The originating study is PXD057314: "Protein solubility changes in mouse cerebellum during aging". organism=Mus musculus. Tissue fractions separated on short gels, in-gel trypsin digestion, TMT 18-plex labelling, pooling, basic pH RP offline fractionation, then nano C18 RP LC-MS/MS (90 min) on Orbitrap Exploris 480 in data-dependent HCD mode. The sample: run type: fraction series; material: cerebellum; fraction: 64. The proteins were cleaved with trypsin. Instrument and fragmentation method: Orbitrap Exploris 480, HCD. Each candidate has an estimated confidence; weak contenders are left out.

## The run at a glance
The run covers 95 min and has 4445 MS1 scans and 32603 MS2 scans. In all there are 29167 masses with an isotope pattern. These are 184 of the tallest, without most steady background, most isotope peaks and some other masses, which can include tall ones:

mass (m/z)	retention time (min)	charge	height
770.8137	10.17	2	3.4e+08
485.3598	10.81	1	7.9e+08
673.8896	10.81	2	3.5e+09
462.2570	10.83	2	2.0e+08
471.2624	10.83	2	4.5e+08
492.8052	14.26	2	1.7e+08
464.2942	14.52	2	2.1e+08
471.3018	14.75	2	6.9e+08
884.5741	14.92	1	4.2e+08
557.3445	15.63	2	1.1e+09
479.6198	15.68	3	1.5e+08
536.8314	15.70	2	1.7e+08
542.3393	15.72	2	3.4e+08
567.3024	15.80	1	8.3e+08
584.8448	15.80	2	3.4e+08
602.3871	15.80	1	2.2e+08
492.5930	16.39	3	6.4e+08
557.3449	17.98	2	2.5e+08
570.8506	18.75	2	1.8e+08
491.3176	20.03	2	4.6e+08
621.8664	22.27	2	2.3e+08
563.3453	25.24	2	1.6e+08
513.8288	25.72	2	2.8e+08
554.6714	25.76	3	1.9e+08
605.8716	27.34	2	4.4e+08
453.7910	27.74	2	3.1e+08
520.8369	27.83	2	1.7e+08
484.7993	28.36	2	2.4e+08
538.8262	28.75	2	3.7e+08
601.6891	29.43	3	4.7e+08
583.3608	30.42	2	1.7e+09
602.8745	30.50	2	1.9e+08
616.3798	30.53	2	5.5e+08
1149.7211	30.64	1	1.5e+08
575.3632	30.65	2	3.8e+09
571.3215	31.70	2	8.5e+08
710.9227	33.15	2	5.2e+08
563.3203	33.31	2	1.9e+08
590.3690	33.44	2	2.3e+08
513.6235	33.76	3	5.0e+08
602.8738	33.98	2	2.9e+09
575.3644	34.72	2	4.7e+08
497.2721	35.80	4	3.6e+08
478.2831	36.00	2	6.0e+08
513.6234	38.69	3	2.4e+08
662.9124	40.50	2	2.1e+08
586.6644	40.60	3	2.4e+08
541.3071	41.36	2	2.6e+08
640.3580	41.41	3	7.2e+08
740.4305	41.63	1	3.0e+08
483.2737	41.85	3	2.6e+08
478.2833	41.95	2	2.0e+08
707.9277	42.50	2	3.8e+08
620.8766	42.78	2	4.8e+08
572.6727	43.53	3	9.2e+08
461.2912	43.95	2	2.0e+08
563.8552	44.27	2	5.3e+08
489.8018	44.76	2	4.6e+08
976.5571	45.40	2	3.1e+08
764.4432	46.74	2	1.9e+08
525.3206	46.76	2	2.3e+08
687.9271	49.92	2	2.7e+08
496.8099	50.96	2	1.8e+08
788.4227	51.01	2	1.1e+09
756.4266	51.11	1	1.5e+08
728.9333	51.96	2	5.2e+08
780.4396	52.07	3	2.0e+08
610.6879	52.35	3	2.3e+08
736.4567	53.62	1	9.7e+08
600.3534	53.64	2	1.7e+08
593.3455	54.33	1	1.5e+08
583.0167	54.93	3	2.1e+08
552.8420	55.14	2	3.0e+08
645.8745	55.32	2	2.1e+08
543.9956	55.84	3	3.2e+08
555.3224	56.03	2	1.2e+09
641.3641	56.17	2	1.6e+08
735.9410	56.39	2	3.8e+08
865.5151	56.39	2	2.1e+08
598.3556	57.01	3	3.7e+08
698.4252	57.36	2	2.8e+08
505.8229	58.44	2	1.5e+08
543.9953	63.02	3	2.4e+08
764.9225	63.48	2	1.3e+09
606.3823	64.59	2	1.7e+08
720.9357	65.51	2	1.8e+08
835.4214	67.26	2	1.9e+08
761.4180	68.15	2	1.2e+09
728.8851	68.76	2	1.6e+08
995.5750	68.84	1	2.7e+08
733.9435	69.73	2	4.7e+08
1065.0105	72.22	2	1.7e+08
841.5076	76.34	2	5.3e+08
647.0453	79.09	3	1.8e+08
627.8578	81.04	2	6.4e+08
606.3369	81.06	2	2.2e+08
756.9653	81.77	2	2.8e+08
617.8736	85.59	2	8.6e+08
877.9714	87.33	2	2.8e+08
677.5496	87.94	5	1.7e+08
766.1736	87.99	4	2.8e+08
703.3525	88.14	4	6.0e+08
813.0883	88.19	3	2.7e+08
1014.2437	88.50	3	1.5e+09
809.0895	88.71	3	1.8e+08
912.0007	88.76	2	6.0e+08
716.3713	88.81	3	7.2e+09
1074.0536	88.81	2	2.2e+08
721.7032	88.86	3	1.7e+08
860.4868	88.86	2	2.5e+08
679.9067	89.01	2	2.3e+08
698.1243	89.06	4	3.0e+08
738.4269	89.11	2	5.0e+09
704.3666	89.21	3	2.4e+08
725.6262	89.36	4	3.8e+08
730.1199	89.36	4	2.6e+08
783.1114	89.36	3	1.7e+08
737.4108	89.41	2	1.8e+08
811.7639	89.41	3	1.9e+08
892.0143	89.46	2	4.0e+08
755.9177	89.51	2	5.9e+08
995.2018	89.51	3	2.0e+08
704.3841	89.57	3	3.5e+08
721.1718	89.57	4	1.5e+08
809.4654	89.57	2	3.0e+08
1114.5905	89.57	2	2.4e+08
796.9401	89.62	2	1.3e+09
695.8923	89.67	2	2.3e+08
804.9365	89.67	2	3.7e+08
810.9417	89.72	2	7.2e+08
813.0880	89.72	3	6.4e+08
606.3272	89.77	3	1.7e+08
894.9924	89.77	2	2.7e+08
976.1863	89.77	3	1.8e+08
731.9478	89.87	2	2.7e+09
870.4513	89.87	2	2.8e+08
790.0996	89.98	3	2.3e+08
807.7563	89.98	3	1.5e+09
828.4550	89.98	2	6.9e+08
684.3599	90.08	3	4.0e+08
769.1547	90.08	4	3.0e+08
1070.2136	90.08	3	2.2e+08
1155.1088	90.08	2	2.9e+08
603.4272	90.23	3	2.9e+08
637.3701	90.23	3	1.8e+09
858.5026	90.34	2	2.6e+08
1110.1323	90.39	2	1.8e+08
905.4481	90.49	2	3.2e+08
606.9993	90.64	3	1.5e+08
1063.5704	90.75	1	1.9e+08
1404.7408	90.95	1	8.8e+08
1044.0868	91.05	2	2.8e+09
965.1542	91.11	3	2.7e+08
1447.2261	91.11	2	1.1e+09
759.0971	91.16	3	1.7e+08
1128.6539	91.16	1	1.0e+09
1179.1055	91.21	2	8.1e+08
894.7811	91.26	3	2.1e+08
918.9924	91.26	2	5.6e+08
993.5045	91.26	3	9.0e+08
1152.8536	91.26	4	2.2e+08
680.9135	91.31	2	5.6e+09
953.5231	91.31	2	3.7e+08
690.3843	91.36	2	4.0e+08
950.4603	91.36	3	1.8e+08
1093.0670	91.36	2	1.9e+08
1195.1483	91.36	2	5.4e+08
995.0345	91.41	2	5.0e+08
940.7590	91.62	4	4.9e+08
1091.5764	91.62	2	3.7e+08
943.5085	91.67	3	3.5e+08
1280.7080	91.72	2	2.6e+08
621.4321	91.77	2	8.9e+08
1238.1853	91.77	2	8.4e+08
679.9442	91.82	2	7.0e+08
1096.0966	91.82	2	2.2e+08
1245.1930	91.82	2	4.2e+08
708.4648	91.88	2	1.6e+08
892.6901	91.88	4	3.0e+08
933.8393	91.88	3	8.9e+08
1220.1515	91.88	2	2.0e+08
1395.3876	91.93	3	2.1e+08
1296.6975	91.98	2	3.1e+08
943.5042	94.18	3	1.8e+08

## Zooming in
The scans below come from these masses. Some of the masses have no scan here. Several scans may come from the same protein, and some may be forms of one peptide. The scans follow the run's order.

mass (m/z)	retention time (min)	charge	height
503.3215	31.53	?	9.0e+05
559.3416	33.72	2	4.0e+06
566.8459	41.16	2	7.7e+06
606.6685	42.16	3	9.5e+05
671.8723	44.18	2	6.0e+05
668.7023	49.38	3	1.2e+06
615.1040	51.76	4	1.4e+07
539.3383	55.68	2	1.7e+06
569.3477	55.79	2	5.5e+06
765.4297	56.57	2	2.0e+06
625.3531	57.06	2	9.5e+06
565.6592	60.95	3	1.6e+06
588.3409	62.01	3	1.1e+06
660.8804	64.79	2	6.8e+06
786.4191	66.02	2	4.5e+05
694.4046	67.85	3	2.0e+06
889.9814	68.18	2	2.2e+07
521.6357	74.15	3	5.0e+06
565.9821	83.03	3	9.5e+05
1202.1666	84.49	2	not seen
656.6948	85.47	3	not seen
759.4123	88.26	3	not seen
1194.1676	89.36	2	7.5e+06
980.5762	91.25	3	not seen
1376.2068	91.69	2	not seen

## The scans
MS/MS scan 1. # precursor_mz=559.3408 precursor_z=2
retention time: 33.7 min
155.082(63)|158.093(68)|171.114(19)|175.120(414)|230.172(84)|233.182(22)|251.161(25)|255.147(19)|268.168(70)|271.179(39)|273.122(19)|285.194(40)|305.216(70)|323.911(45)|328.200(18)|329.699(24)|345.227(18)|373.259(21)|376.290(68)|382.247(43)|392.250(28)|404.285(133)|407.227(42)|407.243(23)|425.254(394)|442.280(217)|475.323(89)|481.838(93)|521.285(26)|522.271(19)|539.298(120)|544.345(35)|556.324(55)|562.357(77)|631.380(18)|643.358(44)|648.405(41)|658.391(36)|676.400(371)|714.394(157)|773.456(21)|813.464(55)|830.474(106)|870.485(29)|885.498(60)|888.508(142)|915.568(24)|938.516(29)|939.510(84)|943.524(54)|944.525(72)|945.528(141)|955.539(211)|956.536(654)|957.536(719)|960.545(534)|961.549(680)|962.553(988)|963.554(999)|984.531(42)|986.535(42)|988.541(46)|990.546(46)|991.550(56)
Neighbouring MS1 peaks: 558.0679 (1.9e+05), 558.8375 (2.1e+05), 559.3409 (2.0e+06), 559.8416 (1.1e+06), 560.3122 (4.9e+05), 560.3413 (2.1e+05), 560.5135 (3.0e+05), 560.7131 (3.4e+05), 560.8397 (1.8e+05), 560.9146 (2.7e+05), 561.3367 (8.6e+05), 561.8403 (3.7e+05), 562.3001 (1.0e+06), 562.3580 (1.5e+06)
Likeliest peptide: [+304.2071]-VASNPGLR
Conf.: 0.99
Not ruled out: none in contention
Ions assigned: 175.120 -> y1, 425.254 -> y4-NH3, 676.400 -> b4, 442.280 -> y4, 714.394 -> y7, 404.285 -> b1, 539.298 -> y5-NH3, 830.474 -> b6, 475.323 -> b2, 562.357 -> b3, 305.216 -> cleaved tag, 268.168 -> int. PGL, 158.093 -> y1-NH3, 376.290 -> a1, 556.324 -> y5, 643.358 -> y6, 648.405 -> a4, 271.179 -> y2-NH3, 658.391 -> b4-H2O, 544.345 -> b3-H2O, 773.456 -> b5, 273.122 -> int. ASN, 328.200 -> y3-NH3, 345.227 -> y3

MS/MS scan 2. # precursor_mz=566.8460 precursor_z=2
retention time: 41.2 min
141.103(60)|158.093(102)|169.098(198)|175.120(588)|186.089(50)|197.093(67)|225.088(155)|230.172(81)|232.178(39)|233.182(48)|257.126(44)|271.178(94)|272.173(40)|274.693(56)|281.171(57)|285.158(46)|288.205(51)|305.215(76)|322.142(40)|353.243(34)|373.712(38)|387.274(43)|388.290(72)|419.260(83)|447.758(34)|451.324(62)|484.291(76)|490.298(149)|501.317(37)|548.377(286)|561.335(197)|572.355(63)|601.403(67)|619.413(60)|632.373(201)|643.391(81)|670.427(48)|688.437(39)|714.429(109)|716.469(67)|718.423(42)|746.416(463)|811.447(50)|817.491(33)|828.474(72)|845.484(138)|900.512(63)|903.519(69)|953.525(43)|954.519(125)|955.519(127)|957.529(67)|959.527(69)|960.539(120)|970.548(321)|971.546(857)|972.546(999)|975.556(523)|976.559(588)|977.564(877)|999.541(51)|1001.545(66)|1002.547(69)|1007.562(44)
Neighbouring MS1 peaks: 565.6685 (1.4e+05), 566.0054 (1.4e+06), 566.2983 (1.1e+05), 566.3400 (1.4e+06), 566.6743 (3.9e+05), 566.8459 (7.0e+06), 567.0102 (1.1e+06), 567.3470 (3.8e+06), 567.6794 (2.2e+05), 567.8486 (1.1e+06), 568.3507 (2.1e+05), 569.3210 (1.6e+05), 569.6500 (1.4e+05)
Likeliest peptide: [+304.2071]-NAAANVLR
Conf.: 0.99
Not ruled out: none in contention
Ions assigned: 175.120 -> y1, 746.416 -> b5, 632.373 -> b4, 561.335 -> b3, 490.298 -> b2, 845.484 -> b6, 714.429 -> y7, 158.093 -> y1-NH3, 271.178 -> y2-NH3, 419.260 -> b1, 643.391 -> y6, 484.291 -> y4-NH3, 305.215 -> cleaved tag, 572.355 -> y5, 288.205 -> y2, 285.158 -> int. ANV, 257.126 -> int. AAN, 387.274 -> y3, 718.423 -> a5, 501.317 -> y4, 817.491 -> a6

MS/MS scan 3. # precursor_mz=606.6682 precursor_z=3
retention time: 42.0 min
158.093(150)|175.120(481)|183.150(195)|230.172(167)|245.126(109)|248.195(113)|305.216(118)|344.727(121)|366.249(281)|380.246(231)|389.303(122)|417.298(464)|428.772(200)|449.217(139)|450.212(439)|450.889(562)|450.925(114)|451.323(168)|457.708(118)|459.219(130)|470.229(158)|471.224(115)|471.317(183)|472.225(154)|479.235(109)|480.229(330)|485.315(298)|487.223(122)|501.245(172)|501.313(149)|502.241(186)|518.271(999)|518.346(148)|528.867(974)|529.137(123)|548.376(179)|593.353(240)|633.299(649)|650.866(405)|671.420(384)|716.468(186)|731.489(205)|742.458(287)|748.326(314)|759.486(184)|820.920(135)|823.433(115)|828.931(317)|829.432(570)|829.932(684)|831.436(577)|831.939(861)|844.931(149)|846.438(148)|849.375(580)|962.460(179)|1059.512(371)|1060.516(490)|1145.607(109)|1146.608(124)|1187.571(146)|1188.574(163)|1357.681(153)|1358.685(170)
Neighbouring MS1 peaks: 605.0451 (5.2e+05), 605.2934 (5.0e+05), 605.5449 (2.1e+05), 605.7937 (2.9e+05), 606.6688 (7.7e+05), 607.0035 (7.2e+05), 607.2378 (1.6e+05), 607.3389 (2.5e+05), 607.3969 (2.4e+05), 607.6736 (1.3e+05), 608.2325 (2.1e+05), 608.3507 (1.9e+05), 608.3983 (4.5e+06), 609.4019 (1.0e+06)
Likeliest peptide: [+304.2071]-RGLGAPLTDDQQSR
Conf.: 0.99
Not ruled out: none in contention
Ions assigned: 518.271 -> y4, 633.299 -> y5, 849.375 -> y7, 1060.516 -> y9 M+1, 175.120 -> y1, 650.866 -> b10^2, 671.420 -> b4-NH3, 1059.512 -> y9, 748.326 -> y6, 485.315 -> b7^2, 742.458 -> b5-NH3, 593.353 -> b9^2, 380.246 -> b5^2, 731.489 -> a5, 428.772 -> b6^2, 759.486 -> b5, 962.460 -> y8, 501.245 -> y4-NH3, 1358.685 -> y13 M+1, 1188.574 -> y11 M+1, 1357.681 -> y13, 158.093 -> y1-NH3, 501.313 -> b2-NH3, 1187.571 -> y11, 344.727 -> b4^2, 305.216 -> cleaved tag, 245.126 -> y2-NH3

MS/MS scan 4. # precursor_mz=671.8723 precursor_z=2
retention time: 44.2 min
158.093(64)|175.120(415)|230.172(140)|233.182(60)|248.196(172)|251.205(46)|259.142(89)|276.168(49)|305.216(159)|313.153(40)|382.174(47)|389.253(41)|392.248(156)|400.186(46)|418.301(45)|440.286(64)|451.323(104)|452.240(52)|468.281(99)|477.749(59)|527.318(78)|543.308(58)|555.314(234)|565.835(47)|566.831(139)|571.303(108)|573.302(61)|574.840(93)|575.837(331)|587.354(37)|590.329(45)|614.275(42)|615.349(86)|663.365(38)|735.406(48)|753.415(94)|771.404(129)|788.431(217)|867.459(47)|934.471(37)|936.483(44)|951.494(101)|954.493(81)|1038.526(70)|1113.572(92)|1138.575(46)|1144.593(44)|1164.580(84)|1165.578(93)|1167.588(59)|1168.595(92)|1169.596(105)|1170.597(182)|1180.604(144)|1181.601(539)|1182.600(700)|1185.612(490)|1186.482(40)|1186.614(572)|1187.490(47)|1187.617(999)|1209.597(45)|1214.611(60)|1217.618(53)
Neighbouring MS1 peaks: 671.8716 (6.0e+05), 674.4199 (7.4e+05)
Likeliest peptide: [+304.2071]-SYPTNSLTR
Conf.: 0.99
Not ruled out: none in contention
Ions assigned: 175.120 -> y1, 555.314 -> b2, 788.431 -> y7, 305.216 -> cleaved tag, 392.248 -> b1, 771.404 -> y7-NH3, 951.494 -> y8, 753.415 -> b4, 259.142 -> y2-NH3, 954.493 -> b6, 527.318 -> a2, 158.093 -> y1-NH3, 573.302 -> y5-NH3, 276.168 -> y2, 735.406 -> b4-H2O, 867.459 -> b5, 400.186 -> int. PTNS, 590.329 -> y5, 936.483 -> b6-H2O, 389.253 -> y3, 313.153 -> int. PTN, 663.365 -> p-NH3^2, 934.471 -> y8-NH3

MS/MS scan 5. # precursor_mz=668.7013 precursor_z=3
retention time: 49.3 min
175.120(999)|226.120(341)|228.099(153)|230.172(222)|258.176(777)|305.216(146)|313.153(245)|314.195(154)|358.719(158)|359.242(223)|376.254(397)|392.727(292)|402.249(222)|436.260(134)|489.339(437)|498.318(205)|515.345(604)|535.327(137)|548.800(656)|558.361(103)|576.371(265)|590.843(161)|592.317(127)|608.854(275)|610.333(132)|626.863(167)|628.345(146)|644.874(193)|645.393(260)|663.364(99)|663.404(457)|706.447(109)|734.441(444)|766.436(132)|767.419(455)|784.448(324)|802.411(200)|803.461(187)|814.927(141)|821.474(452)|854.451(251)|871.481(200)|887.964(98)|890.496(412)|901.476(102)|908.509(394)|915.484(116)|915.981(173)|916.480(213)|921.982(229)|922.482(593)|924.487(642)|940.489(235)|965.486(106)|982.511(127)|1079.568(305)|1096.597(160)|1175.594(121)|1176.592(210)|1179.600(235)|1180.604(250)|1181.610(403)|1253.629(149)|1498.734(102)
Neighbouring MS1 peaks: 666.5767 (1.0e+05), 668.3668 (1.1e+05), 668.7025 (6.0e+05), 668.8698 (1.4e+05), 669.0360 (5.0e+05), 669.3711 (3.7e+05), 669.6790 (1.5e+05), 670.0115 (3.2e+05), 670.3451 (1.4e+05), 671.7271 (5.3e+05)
Likeliest peptide: [+304.2071]-AISSASSPQSPGDALRR
Conf.: 0.99
Not ruled out: none in contention
Ions assigned: 175.120 -> y1, 258.176 -> y4^2, 548.800 -> y10^2, 515.345 -> y4, 663.404 -> b4, 767.419 -> y7-NH3, 821.474 -> b6, 734.441 -> b5, 489.339 -> b2, 890.496 -> b7-H2O, 376.254 -> b1, 908.509 -> b7, 226.120 -> int. PQ, 784.448 -> y7, 1079.568 -> y10-NH3, 392.727 -> y7^2, 576.371 -> b3, 645.393 -> b4-H2O, 854.451 -> y8-NH3, 313.153 -> int. SPQ, 498.318 -> y4-NH3, 871.481 -> y8, 803.461 -> b6-H2O, 1096.597 -> y10, 314.195 -> y2-NH3, 1253.629 -> y12-NH3, 305.216 -> cleaved tag, 814.927 -> y16^2, 610.333 -> int. PGDALR, 766.436 -> y7-H2O, 592.317 -> y11^2, 982.511 -> y9-NH3, 706.447 -> a5, 558.361 -> b3-H2O, 1498.734 -> y15-NH3

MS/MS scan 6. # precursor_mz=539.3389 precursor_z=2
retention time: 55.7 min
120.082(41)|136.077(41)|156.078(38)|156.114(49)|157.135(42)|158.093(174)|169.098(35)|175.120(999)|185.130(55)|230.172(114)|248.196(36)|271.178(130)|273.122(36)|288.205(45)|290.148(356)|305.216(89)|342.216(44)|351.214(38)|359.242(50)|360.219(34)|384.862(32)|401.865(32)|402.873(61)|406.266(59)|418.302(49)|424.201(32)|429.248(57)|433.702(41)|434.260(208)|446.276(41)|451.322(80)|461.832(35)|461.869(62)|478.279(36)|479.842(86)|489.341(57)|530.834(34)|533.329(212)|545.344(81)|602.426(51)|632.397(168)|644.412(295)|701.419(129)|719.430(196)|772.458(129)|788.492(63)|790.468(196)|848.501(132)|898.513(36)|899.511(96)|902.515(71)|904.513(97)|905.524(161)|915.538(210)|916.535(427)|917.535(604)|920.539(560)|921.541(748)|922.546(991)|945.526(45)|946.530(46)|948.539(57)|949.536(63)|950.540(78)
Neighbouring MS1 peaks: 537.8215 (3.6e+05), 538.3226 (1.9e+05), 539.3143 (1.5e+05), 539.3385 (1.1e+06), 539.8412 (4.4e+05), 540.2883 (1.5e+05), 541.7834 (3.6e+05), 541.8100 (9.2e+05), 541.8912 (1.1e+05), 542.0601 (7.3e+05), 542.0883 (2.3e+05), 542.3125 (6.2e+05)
Likeliest peptide: [+304.2071]-EVVSALR
Conf.: 0.99
Not ruled out: none in contention
Ions assigned: 175.120 -> y1, 644.412 -> y6, 533.329 -> b2, 434.260 -> b1, 719.430 -> b4, 790.468 -> b5, 158.093 -> y1-NH3, 632.397 -> b3, 271.178 -> y2-NH3, 701.419 -> b4-H2O, 772.458 -> b5-H2O, 305.216 -> cleaved tag, 545.344 -> y5, 406.266 -> a1, 429.248 -> y4-NH3, 359.242 -> y3, 288.205 -> y2, 342.216 -> y3-NH3, 446.276 -> y4

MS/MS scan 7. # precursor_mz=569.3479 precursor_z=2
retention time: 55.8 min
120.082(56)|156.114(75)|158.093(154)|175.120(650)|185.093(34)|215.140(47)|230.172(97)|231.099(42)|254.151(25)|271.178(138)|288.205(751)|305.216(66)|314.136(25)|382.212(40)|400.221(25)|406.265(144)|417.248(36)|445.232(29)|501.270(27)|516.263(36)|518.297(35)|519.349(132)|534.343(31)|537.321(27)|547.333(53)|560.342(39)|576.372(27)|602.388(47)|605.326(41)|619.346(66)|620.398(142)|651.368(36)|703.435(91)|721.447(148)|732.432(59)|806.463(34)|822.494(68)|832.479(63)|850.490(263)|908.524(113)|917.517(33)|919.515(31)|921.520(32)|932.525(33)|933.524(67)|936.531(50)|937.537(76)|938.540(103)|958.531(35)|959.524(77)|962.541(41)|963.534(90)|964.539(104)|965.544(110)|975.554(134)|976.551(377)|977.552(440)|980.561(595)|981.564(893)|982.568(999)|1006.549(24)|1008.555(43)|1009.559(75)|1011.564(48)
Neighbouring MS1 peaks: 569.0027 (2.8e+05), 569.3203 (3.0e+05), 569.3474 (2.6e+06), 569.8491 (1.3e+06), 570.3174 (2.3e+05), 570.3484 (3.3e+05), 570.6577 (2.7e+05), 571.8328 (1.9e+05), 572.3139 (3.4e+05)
Likeliest peptide: [+304.2071]-TLTTELR
Conf.: 0.99
Not ruled out: none in contention
Ions assigned: 288.205 -> y2, 175.120 -> y1, 850.490 -> b5, 158.093 -> y1-NH3, 721.447 -> b4, 406.265 -> b1, 620.398 -> b3, 271.178 -> y2-NH3, 519.349 -> b2, 703.435 -> b4-H2O, 822.494 -> a5, 305.216 -> cleaved tag, 619.346 -> y5, 832.479 -> b5-H2O, 732.432 -> y6, 602.388 -> b3-H2O, 560.342 -> p-H2O^2, 417.248 -> y3, 518.297 -> y4, 445.232 -> int. LTTE, 501.270 -> y4-NH3, 400.221 -> y3-NH3

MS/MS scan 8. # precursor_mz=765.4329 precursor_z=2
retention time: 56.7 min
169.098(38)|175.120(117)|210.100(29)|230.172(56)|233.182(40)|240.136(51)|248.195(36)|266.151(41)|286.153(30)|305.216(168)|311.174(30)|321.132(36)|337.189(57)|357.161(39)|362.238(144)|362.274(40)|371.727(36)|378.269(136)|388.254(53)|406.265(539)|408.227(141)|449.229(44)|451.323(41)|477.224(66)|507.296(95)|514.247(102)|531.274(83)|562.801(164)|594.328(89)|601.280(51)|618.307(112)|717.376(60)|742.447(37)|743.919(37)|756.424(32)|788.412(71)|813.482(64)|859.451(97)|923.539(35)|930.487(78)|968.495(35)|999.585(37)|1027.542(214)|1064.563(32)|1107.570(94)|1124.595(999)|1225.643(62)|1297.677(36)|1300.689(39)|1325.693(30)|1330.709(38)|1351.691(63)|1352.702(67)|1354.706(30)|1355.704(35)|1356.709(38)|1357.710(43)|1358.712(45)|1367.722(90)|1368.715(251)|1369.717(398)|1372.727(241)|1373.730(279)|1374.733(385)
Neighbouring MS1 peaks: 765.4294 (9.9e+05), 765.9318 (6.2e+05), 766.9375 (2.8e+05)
Likeliest peptide: [+304.2071]-TPPAAAVSPMQR
Conf.: 0.99
Not ruled out: none in contention
Ions assigned: 1124.595 -> y11, 406.265 -> b1, 1027.542 -> y10, 305.216 -> cleaved tag, 562.801 -> y11^2, 408.227 -> int. PPAAA, 378.269 -> a1, 175.120 -> y1, 618.307 -> y5, 514.247 -> y4-NH3, 859.451 -> y8, 507.296 -> int. PPAAAV, 1107.570 -> y11-NH3, 531.274 -> y4, 930.487 -> y9, 788.412 -> y7, 813.482 -> b6, 717.376 -> y6, 337.189 -> int. PPAA, 240.136 -> int. PAA, 601.280 -> y5-NH3, 266.151 -> int. PPA, 357.161 -> int. PMQ, 169.098 -> int. PA, 999.585 -> b8, 742.447 -> b5, 756.424 -> p-H2O^2, 311.174 -> int. PAAA, 286.153 -> y2-NH3

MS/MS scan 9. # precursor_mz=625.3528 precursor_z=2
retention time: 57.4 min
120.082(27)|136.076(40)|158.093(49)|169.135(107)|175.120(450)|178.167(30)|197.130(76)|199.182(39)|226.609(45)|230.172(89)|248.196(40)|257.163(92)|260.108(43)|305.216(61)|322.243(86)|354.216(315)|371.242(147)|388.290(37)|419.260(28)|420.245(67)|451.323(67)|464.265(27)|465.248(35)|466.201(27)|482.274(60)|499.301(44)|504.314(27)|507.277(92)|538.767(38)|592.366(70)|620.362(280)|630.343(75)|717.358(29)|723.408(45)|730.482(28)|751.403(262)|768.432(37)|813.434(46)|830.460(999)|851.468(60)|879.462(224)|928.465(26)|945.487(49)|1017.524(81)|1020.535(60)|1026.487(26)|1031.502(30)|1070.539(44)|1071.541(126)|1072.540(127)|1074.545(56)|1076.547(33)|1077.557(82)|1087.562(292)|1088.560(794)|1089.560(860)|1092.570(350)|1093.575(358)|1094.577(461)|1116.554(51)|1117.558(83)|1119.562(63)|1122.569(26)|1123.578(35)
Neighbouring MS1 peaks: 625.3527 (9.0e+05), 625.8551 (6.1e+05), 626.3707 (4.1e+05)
Likeliest peptide: [+304.2071]-DSLMQPVR
Conf.: 0.99
Not ruled out: none in contention
Ions assigned: 830.460 -> y7, 175.120 -> y1, 354.216 -> y3-NH3, 620.362 -> b3, 751.403 -> b4, 879.462 -> b5, 371.242 -> y3, 257.163 -> y2-NH3, 507.277 -> b2, 630.343 -> y5, 592.366 -> a3, 420.245 -> b1, 305.216 -> cleaved tag, 482.274 -> y4-NH3, 851.468 -> a5, 158.093 -> y1-NH3, 813.434 -> y7-NH3, 723.408 -> a4, 499.301 -> y4

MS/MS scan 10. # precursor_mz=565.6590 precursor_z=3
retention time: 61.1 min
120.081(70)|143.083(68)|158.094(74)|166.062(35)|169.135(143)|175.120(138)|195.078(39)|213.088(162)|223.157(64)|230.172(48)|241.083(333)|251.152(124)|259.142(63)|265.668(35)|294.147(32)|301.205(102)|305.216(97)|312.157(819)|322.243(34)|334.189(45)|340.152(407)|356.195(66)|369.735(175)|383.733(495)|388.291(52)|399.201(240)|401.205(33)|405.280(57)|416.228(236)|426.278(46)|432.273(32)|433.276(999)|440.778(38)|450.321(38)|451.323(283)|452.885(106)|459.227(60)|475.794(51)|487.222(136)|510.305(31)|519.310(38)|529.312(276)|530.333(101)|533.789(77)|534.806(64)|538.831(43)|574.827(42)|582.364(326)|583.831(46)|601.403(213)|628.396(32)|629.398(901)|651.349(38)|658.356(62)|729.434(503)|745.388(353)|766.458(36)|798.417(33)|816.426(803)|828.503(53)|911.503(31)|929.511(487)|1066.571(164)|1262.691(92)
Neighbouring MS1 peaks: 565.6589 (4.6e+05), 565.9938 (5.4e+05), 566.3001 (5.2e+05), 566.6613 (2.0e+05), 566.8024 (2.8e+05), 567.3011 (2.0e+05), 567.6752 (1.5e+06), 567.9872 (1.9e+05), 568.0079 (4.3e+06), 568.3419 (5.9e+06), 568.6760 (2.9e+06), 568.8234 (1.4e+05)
Likeliest peptide: [+304.2071]-QPVHLASELPSGR
Conf.: 0.99
Not ruled out: none in contention
Ions assigned: 433.276 -> b1, 629.398 -> b3, 816.426 -> y8, 383.733 -> b4^2, 929.511 -> y9, 745.388 -> y7, 529.312 -> y5, 399.201 -> y4-NH3, 416.228 -> y4, 601.403 -> a3, 1066.571 -> y10, 175.120 -> y1, 251.152 -> int. HL, 530.333 -> b2, 305.216 -> cleaved tag, 1262.691 -> y12, 533.789 -> y10^2, 158.094 -> y1-NH3, 356.195 -> y10^3, 223.157 -> int. HL-CO, 658.356 -> y6, 405.280 -> a1, 475.794 -> b6^2, 583.831 -> b8^2, 334.189 -> int. PVH, 574.827 -> b8-H2O^2, 519.310 -> b7^2, 766.458 -> b4, 401.205 -> int. LASE, 798.417 -> y8-H2O, 510.305 -> b7-H2O^2, 911.503 -> y9-H2O

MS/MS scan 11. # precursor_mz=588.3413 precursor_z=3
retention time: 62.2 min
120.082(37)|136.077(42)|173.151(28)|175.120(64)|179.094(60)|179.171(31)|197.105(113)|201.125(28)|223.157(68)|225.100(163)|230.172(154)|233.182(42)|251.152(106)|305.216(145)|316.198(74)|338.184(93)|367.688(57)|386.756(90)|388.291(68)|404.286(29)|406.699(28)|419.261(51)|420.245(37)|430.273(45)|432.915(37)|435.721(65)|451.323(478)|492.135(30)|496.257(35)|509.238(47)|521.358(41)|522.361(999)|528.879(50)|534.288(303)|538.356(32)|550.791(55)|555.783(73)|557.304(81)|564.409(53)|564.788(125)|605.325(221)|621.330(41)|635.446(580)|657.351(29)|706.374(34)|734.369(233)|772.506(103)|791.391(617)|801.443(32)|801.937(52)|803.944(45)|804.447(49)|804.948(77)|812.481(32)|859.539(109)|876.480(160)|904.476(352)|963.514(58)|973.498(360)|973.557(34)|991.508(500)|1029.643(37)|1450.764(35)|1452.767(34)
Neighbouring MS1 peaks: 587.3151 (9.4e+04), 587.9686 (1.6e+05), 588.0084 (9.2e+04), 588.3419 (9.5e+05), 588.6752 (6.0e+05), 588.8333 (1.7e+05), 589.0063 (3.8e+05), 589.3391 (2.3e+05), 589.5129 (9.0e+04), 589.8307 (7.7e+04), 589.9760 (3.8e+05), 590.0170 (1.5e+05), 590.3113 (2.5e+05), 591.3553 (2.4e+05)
Likeliest peptide: [+304.2071]-NDAEGLSHLAK[+304.2071]
Conf.: 0.99
Not ruled out: none in contention
Ions assigned: 522.361 -> y2, 791.391 -> b5, 635.446 -> y3, 991.508 -> b7, 451.323 -> y1, 973.498 -> b7-H2O, 904.476 -> b6, 534.288 -> b2, 734.369 -> b4, 605.325 -> b3, 225.100 -> int. SH, 876.480 -> a6, 305.216 -> cleaved tag, 564.788 -> b8^2, 197.105 -> int. SH-CO, 859.539 -> y5, 251.152 -> int. HL, 772.506 -> y4, 338.184 -> int. LSH, 386.756 -> y4^2, 555.783 -> b8-H2O^2, 223.157 -> int. HL-CO, 963.514 -> a7, 419.261 -> b1, 430.273 -> y5^2, 621.330 -> b9^2, 1029.643 -> y7, 706.374 -> a4, 201.125 -> int. LS

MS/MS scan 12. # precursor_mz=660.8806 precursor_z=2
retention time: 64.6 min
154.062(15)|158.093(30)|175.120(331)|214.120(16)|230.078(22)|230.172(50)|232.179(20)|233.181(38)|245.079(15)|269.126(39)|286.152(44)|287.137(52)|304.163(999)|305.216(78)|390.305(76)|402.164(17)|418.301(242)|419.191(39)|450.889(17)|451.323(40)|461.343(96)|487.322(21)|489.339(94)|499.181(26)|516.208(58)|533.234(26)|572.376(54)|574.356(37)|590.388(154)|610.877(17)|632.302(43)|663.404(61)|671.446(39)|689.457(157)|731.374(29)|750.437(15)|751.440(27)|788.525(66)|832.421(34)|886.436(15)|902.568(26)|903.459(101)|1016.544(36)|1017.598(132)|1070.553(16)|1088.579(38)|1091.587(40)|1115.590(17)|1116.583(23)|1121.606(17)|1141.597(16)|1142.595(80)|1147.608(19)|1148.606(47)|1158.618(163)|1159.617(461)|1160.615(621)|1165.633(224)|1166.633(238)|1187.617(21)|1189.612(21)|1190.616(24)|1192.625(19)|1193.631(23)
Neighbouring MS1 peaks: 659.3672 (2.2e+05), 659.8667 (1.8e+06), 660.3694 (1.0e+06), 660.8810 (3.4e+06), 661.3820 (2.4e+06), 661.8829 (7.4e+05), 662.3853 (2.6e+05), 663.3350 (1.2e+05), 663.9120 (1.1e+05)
Likeliest peptide: [+304.2071]-LATVVNDER
Conf.: 0.99
Not ruled out: none in contention
Ions assigned: 304.163 -> y2, 175.120 -> y1, 418.301 -> b1, 689.457 -> b4, 590.388 -> b3, 1017.598 -> b7, 903.459 -> y8, 461.343 -> a2, 489.339 -> b2, 305.216 -> cleaved tag, 390.305 -> a1, 788.525 -> b5, 516.208 -> y4-NH3, 572.376 -> b3-H2O, 287.137 -> y2-NH3, 286.152 -> y2-H2O, 632.302 -> y5, 419.191 -> y3, 671.446 -> b4-H2O, 832.421 -> y7, 158.093 -> y1-NH3, 731.374 -> y6, 902.568 -> b6, 533.234 -> y4, 230.078 -> int. ND, 402.164 -> y3-NH3, 214.120 -> int. VN, 886.436 -> y8-NH3, 245.079 -> int. DE

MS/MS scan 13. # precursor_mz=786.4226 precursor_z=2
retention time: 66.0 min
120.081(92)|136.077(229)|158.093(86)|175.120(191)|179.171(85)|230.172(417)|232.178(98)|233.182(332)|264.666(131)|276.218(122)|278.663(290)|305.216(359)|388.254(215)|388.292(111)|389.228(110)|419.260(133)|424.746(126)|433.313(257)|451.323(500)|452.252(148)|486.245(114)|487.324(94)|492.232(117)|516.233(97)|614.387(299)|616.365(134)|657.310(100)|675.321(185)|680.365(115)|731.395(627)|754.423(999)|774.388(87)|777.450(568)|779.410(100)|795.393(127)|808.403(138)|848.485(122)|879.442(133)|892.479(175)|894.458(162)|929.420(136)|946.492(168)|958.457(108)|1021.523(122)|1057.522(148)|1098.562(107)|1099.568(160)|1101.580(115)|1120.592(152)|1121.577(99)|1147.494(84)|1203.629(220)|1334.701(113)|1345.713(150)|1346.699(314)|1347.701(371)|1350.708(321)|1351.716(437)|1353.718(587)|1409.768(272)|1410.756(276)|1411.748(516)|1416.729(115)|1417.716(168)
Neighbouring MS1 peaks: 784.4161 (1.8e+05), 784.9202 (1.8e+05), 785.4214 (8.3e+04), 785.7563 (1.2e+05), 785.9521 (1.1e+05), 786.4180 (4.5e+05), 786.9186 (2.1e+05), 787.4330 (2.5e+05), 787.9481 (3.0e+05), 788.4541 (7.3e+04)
Likeliest peptide: [+304.2071]-M[+15.9949]VEDYYK[+304.2071]
Conf.: 0.99
Not ruled out: none in contention
Ions assigned: 754.423 -> p-CH4SO^2, 731.395 -> b4-CH4SO, 777.450 -> y3, 451.323 -> y1, 305.216 -> cleaved tag, 614.387 -> y2, 433.313 -> y1-H2O, 136.077 -> immonium Y, 892.479 -> y4, 894.458 -> b5-CH4SO, 1120.592 -> y6, 1057.522 -> b6-CH4SO, 452.252 -> b1, 616.365 -> b3-CH4SO, 795.393 -> b4, 1021.523 -> y5, 680.365 -> b3, 958.457 -> b5, 487.324 -> b2-CH4SO

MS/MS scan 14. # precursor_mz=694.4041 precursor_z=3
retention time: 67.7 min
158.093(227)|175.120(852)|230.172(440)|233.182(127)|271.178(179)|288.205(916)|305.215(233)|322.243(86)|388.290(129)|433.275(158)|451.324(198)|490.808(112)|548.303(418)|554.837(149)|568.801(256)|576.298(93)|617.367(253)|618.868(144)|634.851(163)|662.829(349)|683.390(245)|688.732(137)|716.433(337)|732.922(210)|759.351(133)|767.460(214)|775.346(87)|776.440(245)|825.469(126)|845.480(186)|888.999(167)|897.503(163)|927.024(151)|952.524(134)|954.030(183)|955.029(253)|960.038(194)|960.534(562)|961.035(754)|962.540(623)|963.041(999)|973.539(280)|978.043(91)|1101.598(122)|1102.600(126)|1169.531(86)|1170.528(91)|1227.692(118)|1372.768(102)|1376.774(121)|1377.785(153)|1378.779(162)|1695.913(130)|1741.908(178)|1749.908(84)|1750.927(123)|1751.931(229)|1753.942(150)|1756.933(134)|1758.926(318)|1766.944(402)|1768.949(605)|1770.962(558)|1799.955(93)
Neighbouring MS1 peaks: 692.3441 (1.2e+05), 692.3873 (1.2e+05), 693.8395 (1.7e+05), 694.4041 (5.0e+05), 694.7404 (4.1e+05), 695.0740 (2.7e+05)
Likeliest peptide: [+304.2071]-QDK[+304.2071]QQEVSLELR
Conf.: 0.99
Not ruled out: none in contention
Ions assigned: 288.205 -> y2, 175.120 -> y1, 548.303 -> b2, 716.433 -> y6, 973.539 -> y8, 617.367 -> y5, 683.390 -> b6^2, 776.440 -> b8^2, 305.215 -> cleaved tag, 158.093 -> y1-NH3, 767.460 -> y10^2, 732.922 -> b7^2, 845.480 -> y7, 271.178 -> y2-NH3, 888.999 -> b10-NH3^2, 897.503 -> b10^2, 433.275 -> b1, 554.837 -> b4^2, 618.868 -> b5^2, 688.732 -> p-NH3^3, 1102.600 -> y9 M+1, 1101.598 -> y9, 490.808 -> b3^2

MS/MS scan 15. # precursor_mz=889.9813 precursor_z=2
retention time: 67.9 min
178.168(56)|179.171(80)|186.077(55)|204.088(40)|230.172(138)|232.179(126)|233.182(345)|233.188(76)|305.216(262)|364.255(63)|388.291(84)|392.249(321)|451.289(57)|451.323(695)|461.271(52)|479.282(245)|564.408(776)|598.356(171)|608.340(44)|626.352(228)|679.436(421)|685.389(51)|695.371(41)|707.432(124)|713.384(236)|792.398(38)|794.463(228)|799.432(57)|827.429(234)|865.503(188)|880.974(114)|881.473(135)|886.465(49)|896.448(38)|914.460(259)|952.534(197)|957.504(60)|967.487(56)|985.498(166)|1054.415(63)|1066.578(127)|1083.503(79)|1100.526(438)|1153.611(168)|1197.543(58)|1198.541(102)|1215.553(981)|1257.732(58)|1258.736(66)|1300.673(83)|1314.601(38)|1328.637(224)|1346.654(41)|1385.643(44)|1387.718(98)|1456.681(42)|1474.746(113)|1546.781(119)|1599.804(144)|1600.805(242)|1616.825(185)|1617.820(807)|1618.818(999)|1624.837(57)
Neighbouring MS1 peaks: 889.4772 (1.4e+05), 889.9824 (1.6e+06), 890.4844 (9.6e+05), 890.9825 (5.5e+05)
Likeliest peptide: [+304.2071]-SSFSNSADDIK[+304.2071]
Conf.: 0.99
Not ruled out: none in contention
Ions assigned: 1215.553 -> b9, 564.408 -> y2, 451.323 -> y1, 1100.526 -> b8, 679.436 -> y3, 392.249 -> b1, 305.216 -> cleaved tag, 914.460 -> b6, 479.282 -> b2, 713.384 -> b4, 827.429 -> b5, 794.463 -> y4, 626.352 -> b3, 1328.637 -> b10, 952.534 -> y6, 865.503 -> y5, 598.356 -> a3, 1153.611 -> y8, 985.498 -> b7, 881.473 -> p-NH3^2, 1066.578 -> y7, 880.974 -> p-H2O^2, 1387.718 -> y10, 1300.673 -> y9, 1083.503 -> b8-NH3, 364.255 -> a1, 957.504 -> a7, 1197.543 -> b9-H2O, 451.289 -> a2, 799.432 -> a5, 967.487 -> b7-H2O, 461.271 -> b2-H2O, 685.389 -> a4, 886.465 -> a6, 608.340 -> b3-H2O, 695.371 -> b4-H2O, 896.448 -> b6-H2O

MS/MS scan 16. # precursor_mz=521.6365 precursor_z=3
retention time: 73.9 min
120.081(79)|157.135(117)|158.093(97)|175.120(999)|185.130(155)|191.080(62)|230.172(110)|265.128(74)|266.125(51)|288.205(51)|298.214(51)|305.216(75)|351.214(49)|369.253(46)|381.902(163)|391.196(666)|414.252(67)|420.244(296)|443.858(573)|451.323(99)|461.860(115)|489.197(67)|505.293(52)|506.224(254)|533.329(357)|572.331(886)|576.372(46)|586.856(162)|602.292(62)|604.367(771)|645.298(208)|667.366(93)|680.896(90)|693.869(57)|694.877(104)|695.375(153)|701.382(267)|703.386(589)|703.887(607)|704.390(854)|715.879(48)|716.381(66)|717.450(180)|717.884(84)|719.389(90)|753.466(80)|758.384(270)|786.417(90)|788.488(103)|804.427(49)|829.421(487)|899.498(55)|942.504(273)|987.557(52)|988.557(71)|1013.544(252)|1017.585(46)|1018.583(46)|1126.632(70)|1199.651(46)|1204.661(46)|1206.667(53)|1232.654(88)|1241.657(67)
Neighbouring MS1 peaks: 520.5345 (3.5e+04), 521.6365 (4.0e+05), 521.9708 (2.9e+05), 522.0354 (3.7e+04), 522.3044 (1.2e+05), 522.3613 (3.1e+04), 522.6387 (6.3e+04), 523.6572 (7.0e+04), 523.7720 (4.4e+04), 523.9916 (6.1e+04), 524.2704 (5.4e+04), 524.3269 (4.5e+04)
Likeliest peptide: [+304.2071]-DLALAIRDSER
Conf.: 0.99
Not ruled out: none in contention
Ions assigned: 175.120 -> y1, 572.331 -> y10^2, 604.367 -> b3, 391.196 -> y3, 829.421 -> y7-NH3, 533.329 -> b2, 420.244 -> b1, 942.504 -> y8-NH3, 758.384 -> y6-NH3, 506.224 -> y4, 1013.544 -> y9-NH3, 645.298 -> y5-NH3, 717.450 -> b4, 586.856 -> b8^2, 185.130 -> int. LA, 157.135 -> int. LA-CO, 788.488 -> b5, 158.093 -> y1-NH3, 305.216 -> cleaved tag, 1126.632 -> y10-NH3, 489.197 -> y4-NH3, 298.214 -> int. LAL, 369.253 -> int. LALA, 576.372 -> a3

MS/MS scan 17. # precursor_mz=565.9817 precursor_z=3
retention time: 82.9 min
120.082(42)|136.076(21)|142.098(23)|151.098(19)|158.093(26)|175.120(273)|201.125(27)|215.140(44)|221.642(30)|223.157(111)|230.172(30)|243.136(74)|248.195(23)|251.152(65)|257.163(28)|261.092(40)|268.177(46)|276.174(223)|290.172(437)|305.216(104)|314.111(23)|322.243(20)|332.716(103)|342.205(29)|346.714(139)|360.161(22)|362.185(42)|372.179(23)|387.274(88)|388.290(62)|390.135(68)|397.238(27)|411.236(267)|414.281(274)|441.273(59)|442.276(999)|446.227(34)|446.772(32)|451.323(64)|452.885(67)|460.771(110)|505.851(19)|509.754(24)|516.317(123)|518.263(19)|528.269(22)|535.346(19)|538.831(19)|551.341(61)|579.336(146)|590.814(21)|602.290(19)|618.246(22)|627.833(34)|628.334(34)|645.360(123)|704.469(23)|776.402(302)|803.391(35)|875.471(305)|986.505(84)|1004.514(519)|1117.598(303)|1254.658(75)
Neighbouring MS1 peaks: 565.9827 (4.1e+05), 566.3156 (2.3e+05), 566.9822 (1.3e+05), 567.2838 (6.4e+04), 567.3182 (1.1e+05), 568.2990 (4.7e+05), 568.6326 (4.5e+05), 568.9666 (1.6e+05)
Likeliest peptide: [+304.2071]-HHLEVMEELVR
Conf.: 0.99
Not ruled out: none in contention
Ions assigned: 442.276 -> b1, 1004.514 -> y8, 290.172 -> b2^2, 875.471 -> y7, 1117.598 -> y9, 776.402 -> y6, 414.281 -> a1, 175.120 -> y1, 411.236 -> b4^2, 579.336 -> b2, 346.714 -> b3^2, 645.360 -> y5, 516.317 -> y4, 223.157 -> int. HL-CO, 460.771 -> b5^2, 305.216 -> cleaved tag, 387.274 -> y3, 986.505 -> y8-H2O, 1254.658 -> y10, 243.136 -> int. LE, 390.135 -> int. MEE, 251.152 -> int. HL, 551.341 -> a2, 215.140 -> int. LE-CO, 261.092 -> int. ME, 628.334 -> y5-NH3, 627.833 -> y10^2, 221.642 -> b1^2, 342.205 -> int. LEV, 257.163 -> y2-NH3, 158.093 -> y1-NH3, 372.179 -> int. EEL, 360.161 -> int. EVM, 590.814 -> b7^2

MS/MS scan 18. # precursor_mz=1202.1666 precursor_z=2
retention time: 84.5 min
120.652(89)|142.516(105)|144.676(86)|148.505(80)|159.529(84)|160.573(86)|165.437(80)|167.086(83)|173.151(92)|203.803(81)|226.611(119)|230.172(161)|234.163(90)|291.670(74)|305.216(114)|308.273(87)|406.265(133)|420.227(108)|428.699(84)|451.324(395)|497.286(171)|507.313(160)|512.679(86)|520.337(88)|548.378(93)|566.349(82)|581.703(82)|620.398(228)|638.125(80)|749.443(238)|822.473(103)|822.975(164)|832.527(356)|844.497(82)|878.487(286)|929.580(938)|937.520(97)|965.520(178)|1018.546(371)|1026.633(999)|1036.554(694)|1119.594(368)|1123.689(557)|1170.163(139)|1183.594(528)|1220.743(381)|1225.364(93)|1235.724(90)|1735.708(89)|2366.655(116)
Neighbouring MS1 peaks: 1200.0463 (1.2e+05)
Likeliest peptide: [+304.2071]-TTIEESAM[+15.9949]PPPPPQGVK[+304.2071]
Conf.: 0.99
Not ruled out: none in contention
Ions assigned: 1026.633 -> y7, 929.580 -> y6, 1036.554 -> b7, 1123.689 -> y8, 1183.594 -> b8, 451.324 -> y1, 1220.743 -> y9, 1018.546 -> b7-H2O, 1119.594 -> b8-CH4SO, 832.527 -> y5, 878.487 -> b5, 749.443 -> b4, 620.398 -> b3, 965.520 -> b6, 507.313 -> b2, 1170.163 -> p-CH4SO^2, 406.265 -> b1, 305.216 -> cleaved tag, 420.227 -> int. PPPQ, 937.520 -> a6

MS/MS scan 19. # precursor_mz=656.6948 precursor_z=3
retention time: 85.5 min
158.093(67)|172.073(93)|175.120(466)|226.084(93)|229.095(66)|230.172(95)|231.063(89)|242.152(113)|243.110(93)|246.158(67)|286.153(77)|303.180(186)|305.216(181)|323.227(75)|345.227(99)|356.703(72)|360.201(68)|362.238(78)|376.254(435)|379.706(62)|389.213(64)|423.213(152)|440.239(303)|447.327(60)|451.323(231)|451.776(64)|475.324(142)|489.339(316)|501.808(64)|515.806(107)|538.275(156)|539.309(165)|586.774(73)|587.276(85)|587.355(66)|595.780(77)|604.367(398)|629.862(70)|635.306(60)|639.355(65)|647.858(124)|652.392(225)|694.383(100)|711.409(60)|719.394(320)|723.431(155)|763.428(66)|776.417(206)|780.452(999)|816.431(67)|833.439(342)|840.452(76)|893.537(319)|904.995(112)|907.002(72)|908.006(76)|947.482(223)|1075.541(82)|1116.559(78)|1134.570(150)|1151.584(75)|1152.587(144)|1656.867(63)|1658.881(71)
Likeliest peptide: [+304.2071]-ALDDGGNQLGALVHQR
Conf.: 0.99
Not ruled out: none in contention
Ions assigned: 780.452 -> y7, 175.120 -> y1, 376.254 -> b1, 604.367 -> b3, 833.439 -> b6, 719.394 -> b4, 893.537 -> y8, 489.339 -> b2, 440.239 -> y3, 652.392 -> y5, 947.482 -> b7, 776.417 -> b5, 303.180 -> y2, 305.216 -> cleaved tag, 539.309 -> y4, 723.431 -> y6, 423.213 -> y3-NH3, 242.152 -> int. QL, 243.110 -> int. NQ, 172.073 -> int. GN, 231.063 -> int. DD, 1075.541 -> b8, 286.153 -> y2-NH3, 158.093 -> y1-NH3, 763.428 -> y7-NH3, 229.095 -> int. GGN

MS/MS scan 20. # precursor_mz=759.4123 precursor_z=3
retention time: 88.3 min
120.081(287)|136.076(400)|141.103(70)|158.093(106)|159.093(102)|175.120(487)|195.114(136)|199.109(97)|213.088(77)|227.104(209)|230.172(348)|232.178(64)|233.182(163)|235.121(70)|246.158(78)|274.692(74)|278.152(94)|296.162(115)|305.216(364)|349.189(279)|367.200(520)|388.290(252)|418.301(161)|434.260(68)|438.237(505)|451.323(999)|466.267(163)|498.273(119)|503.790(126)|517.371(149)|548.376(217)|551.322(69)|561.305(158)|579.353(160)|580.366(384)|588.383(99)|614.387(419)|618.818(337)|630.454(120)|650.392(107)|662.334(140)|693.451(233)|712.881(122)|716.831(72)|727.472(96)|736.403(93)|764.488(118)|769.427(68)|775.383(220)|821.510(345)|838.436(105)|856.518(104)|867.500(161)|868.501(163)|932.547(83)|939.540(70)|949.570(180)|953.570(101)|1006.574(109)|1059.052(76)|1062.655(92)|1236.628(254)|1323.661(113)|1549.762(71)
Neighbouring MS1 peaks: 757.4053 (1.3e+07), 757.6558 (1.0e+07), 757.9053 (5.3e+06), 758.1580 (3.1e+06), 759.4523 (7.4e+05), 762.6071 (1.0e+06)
Likeliest peptide: [+304.2071]-RSMVLDDDSPEIYK[+304.2071]
Conf.: 0.99
Not ruled out: none in contention
Ions assigned: 451.323 -> y1, 614.387 -> y2, 136.076 -> immonium Y, 305.216 -> cleaved tag, 618.818 -> b8^2, 1236.628 -> b8, 775.383 -> b11^2, 561.305 -> b7^2, 662.334 -> b9^2, 503.790 -> b6^2, 1323.661 -> b9, 1006.574 -> b6, 856.518 -> y4, 953.570 -> y5, 727.472 -> y3, 1549.762 -> b11

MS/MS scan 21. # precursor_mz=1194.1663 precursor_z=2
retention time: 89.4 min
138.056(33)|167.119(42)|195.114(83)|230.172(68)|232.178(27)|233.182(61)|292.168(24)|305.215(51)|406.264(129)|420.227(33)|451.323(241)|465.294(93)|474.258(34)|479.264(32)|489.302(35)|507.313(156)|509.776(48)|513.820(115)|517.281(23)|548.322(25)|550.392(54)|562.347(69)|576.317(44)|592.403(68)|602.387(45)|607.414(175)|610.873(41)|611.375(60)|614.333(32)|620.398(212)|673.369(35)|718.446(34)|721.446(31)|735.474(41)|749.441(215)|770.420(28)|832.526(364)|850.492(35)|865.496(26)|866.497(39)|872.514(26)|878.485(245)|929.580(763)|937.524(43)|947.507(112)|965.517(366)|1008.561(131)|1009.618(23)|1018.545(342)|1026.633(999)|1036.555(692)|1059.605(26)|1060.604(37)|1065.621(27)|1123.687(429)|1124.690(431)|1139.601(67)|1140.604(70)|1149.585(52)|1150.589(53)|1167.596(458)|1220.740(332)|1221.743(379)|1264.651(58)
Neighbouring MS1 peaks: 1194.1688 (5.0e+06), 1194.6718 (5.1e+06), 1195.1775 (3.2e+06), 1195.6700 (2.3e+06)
Against scan 18, the neutral mass is about 16.00 Da lighter. Shared peaks include scan 18's b6, b7, y1, y5, y6, y7, y8 and y9. Shifted by that mass: that scan's b8 to 1167.596.
Likeliest peptide: [+304.2071]-TTIEESAMPPPPPQGVK[+304.2071]
Conf.: 0.99
Not ruled out: none in contention
Ions assigned: 1026.633 -> y7, 929.580 -> y6, 1036.555 -> b7, 1167.596 -> b8, 1124.690 -> y8 M+1, 1123.687 -> y8, 1221.743 -> y9 M+1, 965.517 -> b6, 832.526 -> y5, 1018.545 -> b7-H2O, 1220.740 -> y9, 878.485 -> b5, 451.323 -> y1, 749.441 -> b4, 620.398 -> b3, 607.414 -> y3, 507.313 -> b2, 1008.561 -> a7, 406.264 -> b1, 947.507 -> b6-H2O, 195.114 -> int. PP, 1140.604 -> a8 M+1, 562.347 -> y8^2, 592.403 -> a3, 1139.601 -> a8, 611.375 -> y9^2 M+1, 1264.651 -> b9, 550.392 -> y2, 1150.589 -> b8-H2O M+1, 1149.585 -> b8-H2O, 305.215 -> cleaved tag, 602.387 -> b3-H2O, 576.317 -> int. PPPQGV, 937.524 -> a6, 167.119 -> int. PP-CO, 735.474 -> y4, 610.873 -> y9^2, 489.302 -> b2-H2O, 850.492 -> a5, 718.446 -> y4-NH3, 420.227 -> int. PPPQ, 479.264 -> int. PPQGV, 614.333 -> int. PPPPPQ, 721.446 -> a4, 292.168 -> int. PPP, 517.281 -> int. PPPPQ

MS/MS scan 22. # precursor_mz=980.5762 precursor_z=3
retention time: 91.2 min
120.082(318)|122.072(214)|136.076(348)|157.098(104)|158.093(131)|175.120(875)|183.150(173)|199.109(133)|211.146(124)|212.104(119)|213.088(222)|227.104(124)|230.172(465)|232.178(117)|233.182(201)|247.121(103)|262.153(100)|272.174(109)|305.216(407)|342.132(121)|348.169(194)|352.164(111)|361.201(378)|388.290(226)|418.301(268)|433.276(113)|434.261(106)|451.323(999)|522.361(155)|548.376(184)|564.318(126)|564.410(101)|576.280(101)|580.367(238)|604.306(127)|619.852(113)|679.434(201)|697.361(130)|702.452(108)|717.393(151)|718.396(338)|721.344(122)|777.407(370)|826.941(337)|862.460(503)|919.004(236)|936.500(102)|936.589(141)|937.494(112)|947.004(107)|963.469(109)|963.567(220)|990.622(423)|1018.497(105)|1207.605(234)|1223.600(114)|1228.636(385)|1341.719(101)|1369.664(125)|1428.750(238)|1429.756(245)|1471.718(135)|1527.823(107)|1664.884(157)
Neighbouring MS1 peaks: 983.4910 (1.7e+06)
Likeliest peptide: [+304.2071]-EQEK[+304.2071]DEADVALLPTIVEK[+304.2071]
Conf.: 0.90
Not ruled out: none in contention
Ions assigned: 451.323 -> y1, 862.460 -> b10^2, 990.622 -> y6, 305.216 -> cleaved tag, 777.407 -> b8^2, 826.941 -> b9^2, 580.367 -> y2, 919.004 -> b11^2, 679.434 -> y3, 619.852 -> b5^2, 434.261 -> b1

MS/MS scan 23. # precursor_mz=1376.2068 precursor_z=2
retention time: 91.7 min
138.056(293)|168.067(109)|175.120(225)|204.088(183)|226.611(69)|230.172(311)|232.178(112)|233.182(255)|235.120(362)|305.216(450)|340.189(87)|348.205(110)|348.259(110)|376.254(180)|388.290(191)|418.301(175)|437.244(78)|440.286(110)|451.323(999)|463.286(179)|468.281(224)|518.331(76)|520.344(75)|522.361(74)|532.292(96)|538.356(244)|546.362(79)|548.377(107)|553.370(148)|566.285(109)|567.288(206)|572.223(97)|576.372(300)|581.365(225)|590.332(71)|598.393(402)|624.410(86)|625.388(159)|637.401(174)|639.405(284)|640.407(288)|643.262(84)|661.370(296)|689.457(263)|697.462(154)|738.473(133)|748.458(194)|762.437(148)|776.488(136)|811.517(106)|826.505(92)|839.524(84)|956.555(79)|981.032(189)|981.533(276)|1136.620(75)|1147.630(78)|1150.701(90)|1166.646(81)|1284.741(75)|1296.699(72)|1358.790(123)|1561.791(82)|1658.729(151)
Likeliest peptide: [+304.2071]-ASLLSFQDEEEENEEVFK[+304.2071]
Conf.: 0.99
Not ruled out: none in contention
Ions assigned: 451.323 -> y1, 305.216 -> cleaved tag, 598.393 -> y2, 576.372 -> b3, 689.457 -> b4, 581.365 -> y2-NH3, 376.254 -> b1, 463.286 -> b2, 697.462 -> y3, 776.488 -> b5, 348.259 -> a1, 548.377 -> a3, 826.505 -> y4, 1166.646 -> b8

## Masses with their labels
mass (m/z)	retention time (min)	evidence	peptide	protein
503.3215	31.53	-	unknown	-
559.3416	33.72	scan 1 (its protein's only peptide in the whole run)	[+304.2071]-VASNPGLR	Smpdl3a (rests on one peptide)
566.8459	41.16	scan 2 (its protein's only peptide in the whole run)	[+304.2071]-NAAANVLR	Kcnn1 (or a close relative) (rests on one peptide)
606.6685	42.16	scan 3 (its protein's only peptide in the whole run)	[+304.2071]-RGLGAPLTDDQQSR	Triobp (rests on one peptide)
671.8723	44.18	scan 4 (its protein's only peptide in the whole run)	[+304.2071]-SYPTNSLTR	Sema6a (rests on one peptide)
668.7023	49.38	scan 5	[+304.2071]-AISSASSPQSPGDALRR	Zfr
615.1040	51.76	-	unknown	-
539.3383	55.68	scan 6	[+304.2071]-EVVSALR	Mfhas1
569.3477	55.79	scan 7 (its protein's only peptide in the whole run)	[+304.2071]-TLTTELR	Tmlhe (rests on one peptide)
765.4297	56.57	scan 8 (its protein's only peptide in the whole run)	[+304.2071]-TPPAAAVSPMQR	Specc1l (rests on one peptide)
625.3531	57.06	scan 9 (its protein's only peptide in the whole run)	[+304.2071]-DSLMQPVR	Vps4a (rests on one peptide)
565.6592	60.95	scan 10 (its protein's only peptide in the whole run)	[+304.2071]-QPVHLASELPSGR	Lztr1 (rests on one peptide)
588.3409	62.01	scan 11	[+304.2071]-NDAEGLSHLAK[+304.2071]	Mfhas1
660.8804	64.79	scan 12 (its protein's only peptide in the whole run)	[+304.2071]-LATVVNDER	Xab2 (rests on one peptide)
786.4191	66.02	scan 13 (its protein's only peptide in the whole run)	[+304.2071]-M[+15.9949]VEDYYK[+304.2071]	Plxnb2 (rests on one peptide)
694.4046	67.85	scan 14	[+304.2071]-QDK[+304.2071]QQEVSLELR	Hapln3
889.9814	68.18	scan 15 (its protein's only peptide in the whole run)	[+304.2071]-SSFSNSADDIK[+304.2071]	Cbx5 (rests on one peptide)
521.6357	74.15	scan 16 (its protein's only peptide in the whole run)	[+304.2071]-DLALAIRDSER	Capg (rests on one peptide)
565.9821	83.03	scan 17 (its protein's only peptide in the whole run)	[+304.2071]-HHLEVMEELVR	Gusb (rests on one peptide)
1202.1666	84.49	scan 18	[+304.2071]-TTIEESAM[+15.9949]PPPPPQGVK[+304.2071]	Rad21
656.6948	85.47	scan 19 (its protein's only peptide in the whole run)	[+304.2071]-ALDDGGNQLGALVHQR	Fubp3 (rests on one peptide)
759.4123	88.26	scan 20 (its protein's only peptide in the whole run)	[+304.2071]-RSMVLDDDSPEIYK[+304.2071]	Nexn (rests on one peptide)
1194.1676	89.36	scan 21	[+304.2071]-TTIEESAMPPPPPQGVK[+304.2071]	Rad21
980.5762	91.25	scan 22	[+304.2071]-EQEK[+304.2071]DEADVALLPTIVEK[+304.2071]	Paxbp1
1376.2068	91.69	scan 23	[+304.2071]-ASLLSFQDEEEENEEVFK[+304.2071]	Paxbp1

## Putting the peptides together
- Scans 6 and 11: 2 peptides of Malignant fibrous histiocytoma-amplified sequence 1 homolog (Mfhas1, Q3V1N1). These scans cover residues 125-131 and 560-570 of its 1048 residues.
- Scans 22 and 23: 2 peptides of PAX3- and PAX7-binding protein 1 (Paxbp1, P58501). These scans cover residues 106-123 and 667-684 of its 919 residues.